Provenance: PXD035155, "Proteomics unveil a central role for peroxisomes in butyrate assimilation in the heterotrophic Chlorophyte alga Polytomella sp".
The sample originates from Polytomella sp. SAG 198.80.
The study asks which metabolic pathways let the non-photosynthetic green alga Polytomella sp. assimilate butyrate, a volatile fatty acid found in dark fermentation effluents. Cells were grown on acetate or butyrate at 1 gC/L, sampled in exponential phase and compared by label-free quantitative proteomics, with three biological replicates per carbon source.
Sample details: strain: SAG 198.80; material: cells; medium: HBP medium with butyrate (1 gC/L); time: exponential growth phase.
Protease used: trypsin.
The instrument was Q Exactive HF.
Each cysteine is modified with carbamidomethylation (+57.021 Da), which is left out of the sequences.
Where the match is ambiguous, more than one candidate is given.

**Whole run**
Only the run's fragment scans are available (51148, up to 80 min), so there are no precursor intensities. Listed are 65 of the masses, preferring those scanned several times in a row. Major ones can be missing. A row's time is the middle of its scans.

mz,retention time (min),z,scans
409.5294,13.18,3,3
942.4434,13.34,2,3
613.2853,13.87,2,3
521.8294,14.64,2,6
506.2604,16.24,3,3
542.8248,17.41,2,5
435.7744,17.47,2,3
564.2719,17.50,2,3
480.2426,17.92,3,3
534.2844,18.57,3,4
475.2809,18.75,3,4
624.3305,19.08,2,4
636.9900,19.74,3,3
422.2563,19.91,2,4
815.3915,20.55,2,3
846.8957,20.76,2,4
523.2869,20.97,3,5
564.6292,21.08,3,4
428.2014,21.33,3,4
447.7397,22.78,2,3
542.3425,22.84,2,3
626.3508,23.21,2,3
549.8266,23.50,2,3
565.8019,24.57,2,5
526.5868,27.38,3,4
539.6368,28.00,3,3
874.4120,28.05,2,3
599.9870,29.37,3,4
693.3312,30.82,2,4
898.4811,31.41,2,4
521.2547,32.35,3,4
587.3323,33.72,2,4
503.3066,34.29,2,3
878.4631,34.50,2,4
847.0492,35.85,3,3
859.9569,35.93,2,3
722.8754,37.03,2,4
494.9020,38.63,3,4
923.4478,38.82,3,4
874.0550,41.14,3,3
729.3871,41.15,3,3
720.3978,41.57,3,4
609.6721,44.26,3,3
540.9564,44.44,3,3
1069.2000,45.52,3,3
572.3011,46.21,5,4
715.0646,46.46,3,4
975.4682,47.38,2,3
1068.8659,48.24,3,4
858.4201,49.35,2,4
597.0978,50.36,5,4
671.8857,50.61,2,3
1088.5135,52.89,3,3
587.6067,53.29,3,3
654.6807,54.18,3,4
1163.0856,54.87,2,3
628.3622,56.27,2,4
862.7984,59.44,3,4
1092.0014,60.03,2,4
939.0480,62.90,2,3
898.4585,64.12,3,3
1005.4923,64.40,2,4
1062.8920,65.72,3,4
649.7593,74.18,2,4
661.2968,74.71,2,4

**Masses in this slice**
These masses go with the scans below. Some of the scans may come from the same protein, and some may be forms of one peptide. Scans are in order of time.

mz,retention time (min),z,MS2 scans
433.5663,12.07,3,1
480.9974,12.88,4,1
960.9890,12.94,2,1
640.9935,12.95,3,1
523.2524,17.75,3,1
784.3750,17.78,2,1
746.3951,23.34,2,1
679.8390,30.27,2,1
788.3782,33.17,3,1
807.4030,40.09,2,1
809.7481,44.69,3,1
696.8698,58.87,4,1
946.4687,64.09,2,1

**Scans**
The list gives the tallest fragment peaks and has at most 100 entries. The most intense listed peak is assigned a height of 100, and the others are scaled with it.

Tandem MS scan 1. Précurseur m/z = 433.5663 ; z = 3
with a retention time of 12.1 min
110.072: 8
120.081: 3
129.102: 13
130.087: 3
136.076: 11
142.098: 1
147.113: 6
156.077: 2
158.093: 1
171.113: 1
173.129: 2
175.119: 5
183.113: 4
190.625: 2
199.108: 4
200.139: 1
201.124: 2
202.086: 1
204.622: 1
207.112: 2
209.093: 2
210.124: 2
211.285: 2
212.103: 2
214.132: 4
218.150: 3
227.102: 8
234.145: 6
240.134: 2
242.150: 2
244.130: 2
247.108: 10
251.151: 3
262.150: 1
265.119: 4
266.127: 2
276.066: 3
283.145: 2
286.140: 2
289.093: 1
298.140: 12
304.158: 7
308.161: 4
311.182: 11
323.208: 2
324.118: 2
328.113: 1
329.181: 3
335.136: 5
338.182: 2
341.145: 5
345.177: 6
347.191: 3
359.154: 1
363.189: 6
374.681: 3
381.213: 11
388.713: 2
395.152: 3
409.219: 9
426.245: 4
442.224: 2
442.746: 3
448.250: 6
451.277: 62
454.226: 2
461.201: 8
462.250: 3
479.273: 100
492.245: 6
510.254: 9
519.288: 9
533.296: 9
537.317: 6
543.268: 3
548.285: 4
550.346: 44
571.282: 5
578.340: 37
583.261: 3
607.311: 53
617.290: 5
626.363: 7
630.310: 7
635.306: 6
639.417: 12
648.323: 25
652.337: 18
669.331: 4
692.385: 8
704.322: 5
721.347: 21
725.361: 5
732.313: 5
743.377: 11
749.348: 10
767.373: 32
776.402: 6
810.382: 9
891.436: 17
Sequence: RGPPAVNPEAYK
How sure: 95%
Protein: STI1 domain-containing protein (PPAR00522_LOCUS22116, A0A7S0VN33, Polytomella parva)
Fragment assignments:
- y1-H2O+, 129.102
- y1-NH3+, 130.087
- Y immonium, 136.076
- y1+, 147.113
- b4++, 204.622
- b2+, 214.132
- int(PEA), 298.140
- y5++, 304.158
- b3+, 311.182
- b7-NH3++, 338.182
- int(NPE), 341.145
- y3+, 381.213
- a5+, 451.277
- int(PEAY), 461.201
- b5-NH3+, 462.250
- b5+, 479.273
- y4-H2O+, 492.245
- y4+, 510.254
- a6+, 550.346
- b6+, 578.340
- y5+, 607.311
- b7+, 692.385
- y6-NH3+, 704.322
- y6+, 721.347

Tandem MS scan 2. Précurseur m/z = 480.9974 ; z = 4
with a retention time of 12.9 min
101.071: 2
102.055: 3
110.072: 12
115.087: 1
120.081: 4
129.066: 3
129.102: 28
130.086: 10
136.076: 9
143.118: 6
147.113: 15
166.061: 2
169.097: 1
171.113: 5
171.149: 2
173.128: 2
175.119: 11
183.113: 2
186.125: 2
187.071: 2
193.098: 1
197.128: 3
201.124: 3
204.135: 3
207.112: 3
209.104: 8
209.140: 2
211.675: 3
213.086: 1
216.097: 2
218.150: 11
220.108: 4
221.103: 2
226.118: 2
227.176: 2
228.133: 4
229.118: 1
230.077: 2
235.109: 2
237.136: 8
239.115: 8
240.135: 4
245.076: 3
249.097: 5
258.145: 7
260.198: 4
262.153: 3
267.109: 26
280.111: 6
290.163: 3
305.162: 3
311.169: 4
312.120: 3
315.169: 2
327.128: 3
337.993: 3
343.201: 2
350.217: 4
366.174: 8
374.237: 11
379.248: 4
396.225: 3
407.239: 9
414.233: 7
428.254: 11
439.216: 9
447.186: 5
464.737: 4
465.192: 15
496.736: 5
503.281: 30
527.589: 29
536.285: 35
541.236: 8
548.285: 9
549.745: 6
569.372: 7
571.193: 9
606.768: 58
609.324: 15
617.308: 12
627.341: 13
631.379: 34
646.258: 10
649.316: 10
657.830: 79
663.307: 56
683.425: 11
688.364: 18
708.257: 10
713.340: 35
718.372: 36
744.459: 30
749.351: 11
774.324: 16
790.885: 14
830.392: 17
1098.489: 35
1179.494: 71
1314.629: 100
Sequence: AGLVHEPDNDELKEGVAK
How sure: 99%
Protein: STI1 domain-containing protein (PPAR00522_LOCUS22116, A0A7S0VN33, Polytomella parva)
Fragment assignments:
- a2+, 101.071
- E immonium, 102.055
- H immonium, 110.072
- b2+, 129.066
- y1-H2O+, 129.102
- y1-NH3+, 130.086
- y1+, 147.113
- y2-NH3+, 201.124
- y2+, 218.150
- int(GVA), 228.133
- int(PDN), 327.128
- int(LVH), 350.217
- int(VHE), 366.174
- y4+, 374.237
- int(GLVH), 407.239
- int(KEGV), 414.233
- y8-H2O++, 428.254
- y5+, 503.281
- y14+++, 527.589
- y17+++, 617.308
- y6+, 631.379
- y12-NH3++, 649.316
- y12++, 657.830
- y13-H2O++, 713.340
- y7+, 744.459
- y14++, 790.885

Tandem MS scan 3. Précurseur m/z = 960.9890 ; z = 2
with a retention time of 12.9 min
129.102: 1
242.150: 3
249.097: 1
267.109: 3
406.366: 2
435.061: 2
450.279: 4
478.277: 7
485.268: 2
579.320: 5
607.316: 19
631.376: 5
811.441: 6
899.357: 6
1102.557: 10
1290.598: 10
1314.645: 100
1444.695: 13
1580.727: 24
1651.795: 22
Sequence: AGLVHEPDNDELKEGVAK
How sure: 90%
Protein: STI1 domain-containing protein (PPAR00522_LOCUS22116, A0A7S0VN33, Polytomella parva)
Fragment assignments:
- y1-H2O+, 129.102
- b3+, 242.150
- int(HE-H2O), 249.097
- int(HE), 267.109
- a5+, 450.279
- b5+, 478.277
- y5-H2O+, 485.268
- a6+, 579.320
- b6+, 607.316
- y6+, 631.376
- y10+, 1102.557
- b12+, 1290.598
- y12+, 1314.645
- y14+, 1580.727

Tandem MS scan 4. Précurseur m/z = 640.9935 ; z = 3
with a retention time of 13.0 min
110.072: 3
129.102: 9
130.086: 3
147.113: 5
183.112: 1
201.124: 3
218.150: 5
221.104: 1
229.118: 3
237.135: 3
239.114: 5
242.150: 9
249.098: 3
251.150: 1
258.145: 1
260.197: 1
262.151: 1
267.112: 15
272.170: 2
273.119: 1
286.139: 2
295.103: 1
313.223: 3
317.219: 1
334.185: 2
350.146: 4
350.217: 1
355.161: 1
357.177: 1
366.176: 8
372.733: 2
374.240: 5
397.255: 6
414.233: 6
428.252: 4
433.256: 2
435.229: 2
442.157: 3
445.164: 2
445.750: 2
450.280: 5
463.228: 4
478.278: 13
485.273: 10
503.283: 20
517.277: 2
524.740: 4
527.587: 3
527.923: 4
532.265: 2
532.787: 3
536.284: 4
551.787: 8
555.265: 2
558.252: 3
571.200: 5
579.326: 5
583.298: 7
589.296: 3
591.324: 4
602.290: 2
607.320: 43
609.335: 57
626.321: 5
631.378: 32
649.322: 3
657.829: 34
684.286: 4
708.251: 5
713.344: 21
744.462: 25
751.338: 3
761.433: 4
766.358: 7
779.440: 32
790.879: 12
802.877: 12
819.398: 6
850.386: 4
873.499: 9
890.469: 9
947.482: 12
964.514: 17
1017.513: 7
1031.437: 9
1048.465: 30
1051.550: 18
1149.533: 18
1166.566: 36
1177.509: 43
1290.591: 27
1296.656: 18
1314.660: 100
The same neutral mass as scan 2, at another charge and at about the same time. Shared peaks include that scan's y1+, y2+, y4+, y5+, y6+, y7+, y12++ and y14++.
Sequence: AGLVHEPDNDELKEGVAK
How sure: 99%
Protein: STI1 domain-containing protein (PPAR00522_LOCUS22116, A0A7S0VN33, Polytomella parva)
Fragment assignments:
- H immonium, 110.072
- y1-H2O+, 129.102
- y1-NH3+, 130.086
- y1+, 147.113
- y2-NH3+, 201.124
- y2+, 218.150
- int(VH), 237.135
- b3+, 242.150
- int(KE), 258.145
- int(EGV), 286.139
- y3+, 317.219
- int(LVH), 350.217
- int(EGVA), 357.177
- int(VHE), 366.176
- y7++, 372.733
- y4+, 374.240
- int(KEGV), 414.233
- y8-H2O++, 428.252
- int(PDND), 442.157
- a5+, 450.280
- int(VHEP), 463.228
- b5+, 478.278
- y5-H2O+, 485.273
- y5+, 503.283
- b10++, 524.740
- y10++, 551.787
- int(PDNDE), 571.200
- a6+, 579.326
- b6+, 607.320
- y6+, 631.378
- y12-NH3++, 649.322
- y12++, 657.829
- int(PDNDEL), 684.286
- y13-H2O++, 713.344
- y7+, 744.462
- y14++, 790.879
- b15++, 802.877
- b8+, 819.398
- y8+, 873.499
- b10-NH3+, 1031.437
- b10+, 1048.465
- b11+, 1177.509
- b12+, 1290.591
- y12-H2O+, 1296.656
- y12+, 1314.660

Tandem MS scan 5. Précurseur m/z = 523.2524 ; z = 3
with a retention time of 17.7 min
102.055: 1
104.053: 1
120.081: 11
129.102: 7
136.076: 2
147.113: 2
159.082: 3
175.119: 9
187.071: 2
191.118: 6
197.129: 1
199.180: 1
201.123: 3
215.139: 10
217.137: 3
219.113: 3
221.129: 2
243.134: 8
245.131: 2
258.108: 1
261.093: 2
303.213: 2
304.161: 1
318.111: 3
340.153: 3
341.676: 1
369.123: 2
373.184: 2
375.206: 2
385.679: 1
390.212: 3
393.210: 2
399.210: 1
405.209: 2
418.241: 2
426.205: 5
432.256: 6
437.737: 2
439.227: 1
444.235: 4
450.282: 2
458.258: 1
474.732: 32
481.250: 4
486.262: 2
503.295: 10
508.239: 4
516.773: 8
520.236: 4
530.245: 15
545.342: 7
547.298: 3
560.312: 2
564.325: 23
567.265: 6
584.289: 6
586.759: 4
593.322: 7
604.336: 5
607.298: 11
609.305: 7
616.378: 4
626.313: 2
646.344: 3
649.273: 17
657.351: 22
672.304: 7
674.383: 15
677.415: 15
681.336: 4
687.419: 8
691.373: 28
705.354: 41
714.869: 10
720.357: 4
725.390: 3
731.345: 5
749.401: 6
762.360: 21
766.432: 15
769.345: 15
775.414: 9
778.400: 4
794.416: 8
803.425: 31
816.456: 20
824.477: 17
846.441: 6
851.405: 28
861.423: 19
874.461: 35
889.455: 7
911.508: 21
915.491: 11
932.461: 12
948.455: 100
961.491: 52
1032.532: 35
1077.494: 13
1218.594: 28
Sequence: FAMGEASAEELKER
How sure: 99%
Protein: STI1 domain-containing protein (PPAR00522_LOCUS22116, A0A7S0VN33, Polytomella parva)
Fragment assignments:
- E immonium, 102.055
- M immonium, 104.053
- F immonium, 120.081
- y1+, 175.119
- a2+, 191.118
- b2+, 219.113
- int(GEA), 258.108
- y2+, 304.161
- int(MGE), 318.111
- y6-H2O++, 393.210
- y3+, 432.256
- y7++, 437.737
- y8++, 481.250
- y9++, 516.773
- y4+, 545.342
- y5-NH3+, 657.351
- y5+, 674.383
- y6+, 803.425
- y7+, 874.461
- y8+, 961.491
- y9+, 1032.532
- y11+, 1218.594

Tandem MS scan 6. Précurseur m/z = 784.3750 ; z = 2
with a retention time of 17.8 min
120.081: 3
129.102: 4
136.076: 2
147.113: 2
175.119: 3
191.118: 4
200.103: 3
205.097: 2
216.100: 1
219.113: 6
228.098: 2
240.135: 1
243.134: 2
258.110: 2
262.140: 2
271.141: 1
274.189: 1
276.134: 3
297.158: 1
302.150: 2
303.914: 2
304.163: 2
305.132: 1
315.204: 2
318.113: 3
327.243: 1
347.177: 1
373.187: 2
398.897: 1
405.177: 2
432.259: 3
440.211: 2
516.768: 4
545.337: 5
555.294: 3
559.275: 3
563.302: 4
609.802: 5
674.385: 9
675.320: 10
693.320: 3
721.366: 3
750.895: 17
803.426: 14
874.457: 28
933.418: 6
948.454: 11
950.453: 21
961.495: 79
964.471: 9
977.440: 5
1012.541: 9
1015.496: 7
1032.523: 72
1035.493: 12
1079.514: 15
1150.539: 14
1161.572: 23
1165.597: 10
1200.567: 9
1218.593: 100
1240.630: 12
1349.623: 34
Same neutral mass as scan 5, at another charge and at about the same time. The peaks in common include scan 5's y4+, y5+, y6+, y7+, y8+, y9+, y9++ and y11+.
Sequence: FAMGEASAEELKER
How sure: 99%
Protein: STI1 domain-containing protein (PPAR00522_LOCUS22116, A0A7S0VN33, Polytomella parva)
Fragment assignments:
- F immonium, 120.081
- y1+, 175.119
- a2+, 191.118
- b2+, 219.113
- int(EL), 243.134
- int(GEA), 258.110
- y2+, 304.163
- int(MGE), 318.113
- y3+, 432.259
- y9++, 516.768
- y4+, 545.337
- y11++, 609.802
- y5+, 674.385
- y12++, 675.320
- y6+, 803.426
- y7+, 874.457
- y8+, 961.495
- y9-NH3+, 1015.496
- y9+, 1032.523
- y10+, 1161.572
- y11-H2O+, 1200.567
- y11+, 1218.593
- y12+, 1349.623

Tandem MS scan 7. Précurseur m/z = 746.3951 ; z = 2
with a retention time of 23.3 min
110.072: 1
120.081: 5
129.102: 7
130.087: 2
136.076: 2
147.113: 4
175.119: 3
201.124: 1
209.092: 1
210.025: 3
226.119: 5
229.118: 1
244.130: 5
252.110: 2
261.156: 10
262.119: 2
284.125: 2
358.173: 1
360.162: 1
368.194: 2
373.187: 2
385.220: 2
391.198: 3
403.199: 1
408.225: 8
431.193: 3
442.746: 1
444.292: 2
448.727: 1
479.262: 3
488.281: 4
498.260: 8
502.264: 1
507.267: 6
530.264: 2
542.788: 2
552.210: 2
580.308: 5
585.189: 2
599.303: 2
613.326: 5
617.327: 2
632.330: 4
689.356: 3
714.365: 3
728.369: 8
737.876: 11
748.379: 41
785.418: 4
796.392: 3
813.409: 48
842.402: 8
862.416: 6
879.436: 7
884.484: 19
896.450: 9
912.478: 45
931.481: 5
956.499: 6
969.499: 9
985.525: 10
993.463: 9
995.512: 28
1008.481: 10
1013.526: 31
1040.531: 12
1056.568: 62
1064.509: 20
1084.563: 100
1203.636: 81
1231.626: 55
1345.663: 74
Sequence: LDRVEEAVTAFNK
How sure: 99%
Protein: STI1 domain-containing protein (PPAR00522_LOCUS22116, A0A7S0VN33, Polytomella parva)
Fragment assignments:
- F immonium, 120.081
- y1-H2O+, 129.102
- y1-NH3+, 130.087
- y1+, 147.113
- a2+, 201.124
- b2+, 229.118
- y2-NH3+, 244.130
- y2+, 261.156
- int(FN), 262.119
- b3-NH3+, 368.194
- b3+, 385.220
- y3-NH3+, 391.198
- y3+, 408.225
- y4+, 479.262
- b9-H2O++, 498.260
- b9++, 507.267
- b10++, 542.788
- y5+, 580.308
- b5+, 613.326
- y11++, 632.330
- prec-NH3++, 737.876
- a7+, 785.418
- b7-NH3+, 796.392
- b7+, 813.409
- a8+, 884.484
- b8+, 912.478
- a9+, 985.525
- b9-H2O+, 995.512
- b9+, 1013.526
- a10+, 1056.568
- b10+, 1084.563
- a11+, 1203.636
- b11+, 1231.626
- b12+, 1345.663

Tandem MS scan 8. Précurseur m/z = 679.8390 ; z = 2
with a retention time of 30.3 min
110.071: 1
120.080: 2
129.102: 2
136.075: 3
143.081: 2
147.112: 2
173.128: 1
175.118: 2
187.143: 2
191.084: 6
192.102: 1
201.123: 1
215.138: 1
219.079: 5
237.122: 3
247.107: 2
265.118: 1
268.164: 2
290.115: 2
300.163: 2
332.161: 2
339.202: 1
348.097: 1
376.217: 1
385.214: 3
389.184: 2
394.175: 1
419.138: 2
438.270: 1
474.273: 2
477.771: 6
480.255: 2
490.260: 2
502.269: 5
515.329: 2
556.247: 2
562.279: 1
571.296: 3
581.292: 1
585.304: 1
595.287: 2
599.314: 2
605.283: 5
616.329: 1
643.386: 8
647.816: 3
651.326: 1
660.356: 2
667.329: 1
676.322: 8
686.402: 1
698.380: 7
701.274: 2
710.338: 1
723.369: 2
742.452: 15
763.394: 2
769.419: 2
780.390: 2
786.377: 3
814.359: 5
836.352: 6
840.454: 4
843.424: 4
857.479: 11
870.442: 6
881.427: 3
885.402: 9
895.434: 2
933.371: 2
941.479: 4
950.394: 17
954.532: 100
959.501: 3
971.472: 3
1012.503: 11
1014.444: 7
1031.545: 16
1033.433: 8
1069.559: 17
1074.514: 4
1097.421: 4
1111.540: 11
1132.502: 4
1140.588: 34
Sequence: SMADPDVQNILR
How sure: 99%
Protein: STI1 domain-containing protein (PPAR00522_LOCUS22116, A0A7S0VN33, Polytomella parva)
Fragment assignments:
- y1+, 175.118
- a2+, 191.084
- b2+, 219.079
- b3+, 290.115
- y8++, 477.771
- y4+, 515.329
- y5+, 643.386
- y6+, 742.452
- y7-NH3+, 840.454
- y7+, 857.479
- y8+, 954.532
- y9+, 1069.559
- y10+, 1140.588

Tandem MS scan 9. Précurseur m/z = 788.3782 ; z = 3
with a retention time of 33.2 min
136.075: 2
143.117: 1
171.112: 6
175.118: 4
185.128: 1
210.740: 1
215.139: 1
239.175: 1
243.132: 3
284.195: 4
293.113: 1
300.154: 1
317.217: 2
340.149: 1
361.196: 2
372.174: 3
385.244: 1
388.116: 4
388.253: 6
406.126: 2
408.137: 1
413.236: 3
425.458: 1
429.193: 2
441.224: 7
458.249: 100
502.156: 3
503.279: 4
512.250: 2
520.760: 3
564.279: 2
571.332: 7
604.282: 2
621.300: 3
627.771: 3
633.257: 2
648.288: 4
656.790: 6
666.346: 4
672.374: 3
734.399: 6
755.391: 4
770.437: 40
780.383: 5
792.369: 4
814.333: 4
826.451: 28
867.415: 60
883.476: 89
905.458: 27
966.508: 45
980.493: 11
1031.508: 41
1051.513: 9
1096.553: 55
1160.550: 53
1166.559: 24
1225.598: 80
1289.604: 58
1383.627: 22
Sequence: LGAANHGLGNYEDAISNYDAGLK
How sure: 99%
Protein: STI1 domain-containing protein (PPAR00522_LOCUS22116, A0A7S0VN33, Polytomella parva)
Fragment assignments:
- Y immonium, 136.075
- a2+, 143.117
- b2+, 171.112
- int(DAI), 300.154
- y3+, 317.217
- y4+, 388.253
- int(YED), 408.137
- int(EDAI), 429.193
- y5+, 503.279
- b6+, 564.279
- b7-NH3+, 604.282
- b7+, 621.300
- b13-NH3++, 648.288
- b13++, 656.790
- y6+, 666.346
- b8+, 734.399
- y7+, 780.383
- b16++, 792.369
- y8+, 867.415
- b10+, 905.458
- y9+, 980.493
- b11-NH3+, 1051.513
- y11+, 1166.559
- b14+, 1383.627

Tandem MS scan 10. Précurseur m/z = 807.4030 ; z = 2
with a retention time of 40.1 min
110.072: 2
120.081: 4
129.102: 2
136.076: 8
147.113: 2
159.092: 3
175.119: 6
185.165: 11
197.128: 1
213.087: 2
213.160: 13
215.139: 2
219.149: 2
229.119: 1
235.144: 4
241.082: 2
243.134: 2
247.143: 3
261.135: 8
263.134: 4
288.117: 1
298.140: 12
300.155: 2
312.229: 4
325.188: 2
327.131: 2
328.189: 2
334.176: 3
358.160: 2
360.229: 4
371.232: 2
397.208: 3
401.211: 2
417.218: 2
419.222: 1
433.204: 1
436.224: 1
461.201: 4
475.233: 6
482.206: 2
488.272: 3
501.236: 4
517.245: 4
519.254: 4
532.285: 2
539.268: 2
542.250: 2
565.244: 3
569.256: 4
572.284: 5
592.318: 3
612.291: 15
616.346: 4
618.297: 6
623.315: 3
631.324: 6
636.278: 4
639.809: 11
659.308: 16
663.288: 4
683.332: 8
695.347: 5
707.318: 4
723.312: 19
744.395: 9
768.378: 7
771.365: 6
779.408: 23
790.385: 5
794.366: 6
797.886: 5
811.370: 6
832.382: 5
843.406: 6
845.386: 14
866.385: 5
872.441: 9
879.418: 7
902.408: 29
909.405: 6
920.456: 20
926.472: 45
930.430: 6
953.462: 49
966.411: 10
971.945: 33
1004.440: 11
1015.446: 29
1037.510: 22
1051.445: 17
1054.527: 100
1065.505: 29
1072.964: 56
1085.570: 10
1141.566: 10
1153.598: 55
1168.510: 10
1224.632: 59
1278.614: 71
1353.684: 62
Sequence: YPEAVQFYQEALR
How sure: 99%
Protein: STI1 domain-containing protein (PPAR00522_LOCUS22116, A0A7S0VN33, Polytomella parva)
Fragment assignments:
- F immonium, 120.081
- Y immonium, 136.076
- y1+, 175.119
- int(PEA), 298.140
- int(EAV), 300.155
- int(PEAV), 397.208
- b4+, 461.201
- y8-NH3++, 519.254
- y5+, 616.346
- y6+, 779.408
- y7+, 926.472
- y8-NH3+, 1037.510
- y8+, 1054.527
- y9+, 1153.598
- y10+, 1224.632
- y11+, 1353.684

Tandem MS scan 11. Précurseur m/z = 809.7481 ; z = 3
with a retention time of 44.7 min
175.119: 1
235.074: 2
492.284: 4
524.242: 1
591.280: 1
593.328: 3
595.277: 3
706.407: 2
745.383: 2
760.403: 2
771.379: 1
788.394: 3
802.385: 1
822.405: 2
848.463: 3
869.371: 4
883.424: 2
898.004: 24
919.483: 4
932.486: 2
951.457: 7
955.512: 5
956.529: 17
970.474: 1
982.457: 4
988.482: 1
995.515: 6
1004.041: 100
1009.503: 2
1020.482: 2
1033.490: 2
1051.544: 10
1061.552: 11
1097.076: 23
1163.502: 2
Sequence: SM[Oxidation]ADPDVQNILRDPVMQNVLR
How sure: 90%
Protein: STI1 domain-containing protein (PPAR00522_LOCUS22116, A0A7S0VN33, Polytomella parva)
Fragment assignments:
- y1+, 175.119
- b2+, 235.074
- y6+, 760.403
- y14++, 848.463
- y15++, 898.004
- y16++, 955.512
- y8+, 956.529
- y17-NH3++, 995.515
- y17++, 1004.041
- y18++, 1061.552
- y19++, 1097.076

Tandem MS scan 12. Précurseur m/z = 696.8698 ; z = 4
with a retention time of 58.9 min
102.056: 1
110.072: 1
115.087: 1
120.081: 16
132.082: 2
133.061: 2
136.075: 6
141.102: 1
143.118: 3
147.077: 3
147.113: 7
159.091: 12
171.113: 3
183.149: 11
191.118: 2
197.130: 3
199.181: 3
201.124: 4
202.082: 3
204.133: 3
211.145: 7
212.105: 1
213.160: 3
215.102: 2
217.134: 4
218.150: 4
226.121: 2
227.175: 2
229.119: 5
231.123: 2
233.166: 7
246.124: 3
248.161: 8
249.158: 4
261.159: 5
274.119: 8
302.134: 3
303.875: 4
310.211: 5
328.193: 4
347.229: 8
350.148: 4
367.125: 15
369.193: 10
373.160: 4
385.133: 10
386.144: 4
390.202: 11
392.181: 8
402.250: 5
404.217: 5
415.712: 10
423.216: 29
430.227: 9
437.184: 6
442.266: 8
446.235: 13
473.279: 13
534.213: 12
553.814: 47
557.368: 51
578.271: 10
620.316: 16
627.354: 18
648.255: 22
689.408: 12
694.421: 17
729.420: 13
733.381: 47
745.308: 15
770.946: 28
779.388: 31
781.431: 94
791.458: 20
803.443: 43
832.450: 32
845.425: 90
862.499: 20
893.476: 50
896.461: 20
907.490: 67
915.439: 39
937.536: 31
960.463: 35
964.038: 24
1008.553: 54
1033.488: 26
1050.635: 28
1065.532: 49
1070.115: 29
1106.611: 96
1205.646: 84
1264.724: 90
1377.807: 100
Sequence: SSSSNANPIISWYLDVLDKHPIVTK
How sure: 99%
Protein: Uncharacterized protein (PPAR00522_LOCUS17208, A0A7S0VKF2, Polytomella parva)
Fragment assignments:
- H immonium, 110.072
- Y immonium, 136.075
- a2+, 147.077
- y1+, 147.113
- W immonium, 159.091
- y2+, 248.161
- int(PIV), 310.211
- y3+, 347.229
- int(YLD), 392.181
- int(SWY), 437.184
- b6+, 534.213
- y5+, 557.368
- b7+, 648.255
- y12++, 689.408
- y6+, 694.421
- b8+, 745.308
- y13++, 770.946
- y15++, 907.490
- y8+, 937.536
- y16++, 964.038
- y9+, 1050.635
- y11+, 1264.724
- y12+, 1377.807

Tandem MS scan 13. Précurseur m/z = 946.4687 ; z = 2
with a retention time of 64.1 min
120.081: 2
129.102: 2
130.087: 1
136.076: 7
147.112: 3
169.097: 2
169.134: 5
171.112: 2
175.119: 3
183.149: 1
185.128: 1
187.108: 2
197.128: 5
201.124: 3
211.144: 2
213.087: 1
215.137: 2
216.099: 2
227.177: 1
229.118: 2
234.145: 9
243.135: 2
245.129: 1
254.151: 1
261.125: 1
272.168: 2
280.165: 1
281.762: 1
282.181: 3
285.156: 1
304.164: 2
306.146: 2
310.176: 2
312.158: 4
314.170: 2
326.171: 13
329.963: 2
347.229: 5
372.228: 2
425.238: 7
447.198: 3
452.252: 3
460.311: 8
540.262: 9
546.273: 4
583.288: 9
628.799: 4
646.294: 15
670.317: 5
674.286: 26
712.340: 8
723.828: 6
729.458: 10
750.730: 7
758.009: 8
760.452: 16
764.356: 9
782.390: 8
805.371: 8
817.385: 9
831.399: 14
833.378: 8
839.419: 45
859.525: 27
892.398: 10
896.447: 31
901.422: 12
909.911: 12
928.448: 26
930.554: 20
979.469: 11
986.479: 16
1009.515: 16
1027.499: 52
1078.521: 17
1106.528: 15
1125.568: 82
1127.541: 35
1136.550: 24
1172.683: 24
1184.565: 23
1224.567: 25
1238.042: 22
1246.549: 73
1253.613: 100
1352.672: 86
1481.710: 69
Sequence: DVPVEVDEIEALMAAYK
How sure: 99%
Protein: Aminopeptidase P N-terminal domain-containing protein (PPAR00522_LOCUS8941, A0A7S0UVA5, Polytomella parva)
Fragment assignments:
- y1-H2O+, 129.102
- y1-NH3+, 130.087
- Y immonium, 136.076
- y1+, 147.112
- a2+, 187.108
- int(AAY), 306.146
- y2+, 310.176
- b3+, 312.158
- int(IEA), 314.170
- int(PVE), 326.171
- int(VPVE), 425.238
- y4+, 452.252
- b5+, 540.262
- y5+, 583.288
- y14-NH3++, 782.390
- y15++, 839.419
- y8+, 896.447
- y11+, 1253.613
- y12+, 1352.672
- y13+, 1481.710

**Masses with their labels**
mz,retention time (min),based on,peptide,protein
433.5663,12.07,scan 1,RGPPAVNPEAYK,STI1 domain-containing protein (A0A7S0VN33)
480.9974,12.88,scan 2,AGLVHEPDNDELKEGVAK,STI1 domain-containing protein (A0A7S0VN33)
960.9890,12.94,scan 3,AGLVHEPDNDELKEGVAK,STI1 domain-containing protein (A0A7S0VN33)
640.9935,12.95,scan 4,AGLVHEPDNDELKEGVAK,STI1 domain-containing protein (A0A7S0VN33)
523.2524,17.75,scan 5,FAMGEASAEELKER,STI1 domain-containing protein (A0A7S0VN33)
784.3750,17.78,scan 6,FAMGEASAEELKER,STI1 domain-containing protein (A0A7S0VN33)
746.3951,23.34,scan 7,LDRVEEAVTAFNK,STI1 domain-containing protein (A0A7S0VN33)
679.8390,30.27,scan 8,SMADPDVQNILR,STI1 domain-containing protein (A0A7S0VN33)
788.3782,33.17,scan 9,LGAANHGLGNYEDAISNYDAGLK,STI1 domain-containing protein (A0A7S0VN33)
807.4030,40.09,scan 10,YPEAVQFYQEALR,STI1 domain-containing protein (A0A7S0VN33)
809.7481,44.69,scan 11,SM[Oxidation]ADPDVQNILRDPVMQNVLR,STI1 domain-containing protein (A0A7S0VN33)
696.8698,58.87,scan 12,SSSSNANPIISWYLDVLDKHPIVTK,Uncharacterized protein (A0A7S0VKF2)
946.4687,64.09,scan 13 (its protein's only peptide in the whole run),DVPVEVDEIEALMAAYK,Aminopeptidase P N-terminal domain-containing protein (A0A7S0UVA5) (rests on one peptide)

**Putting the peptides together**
- Scans 1, 2, 3, 4, 5, 6, 7, 8, 9, 10 and 11: 8 peptides of STI1 domain-containing protein (PPAR00522_LOCUS22116, A0A7S0VN33, Polytomella parva). These scans cover residues 76-98, 355-367, 418-442, 500-517, 525-538 and 542-562 of its 596 residues.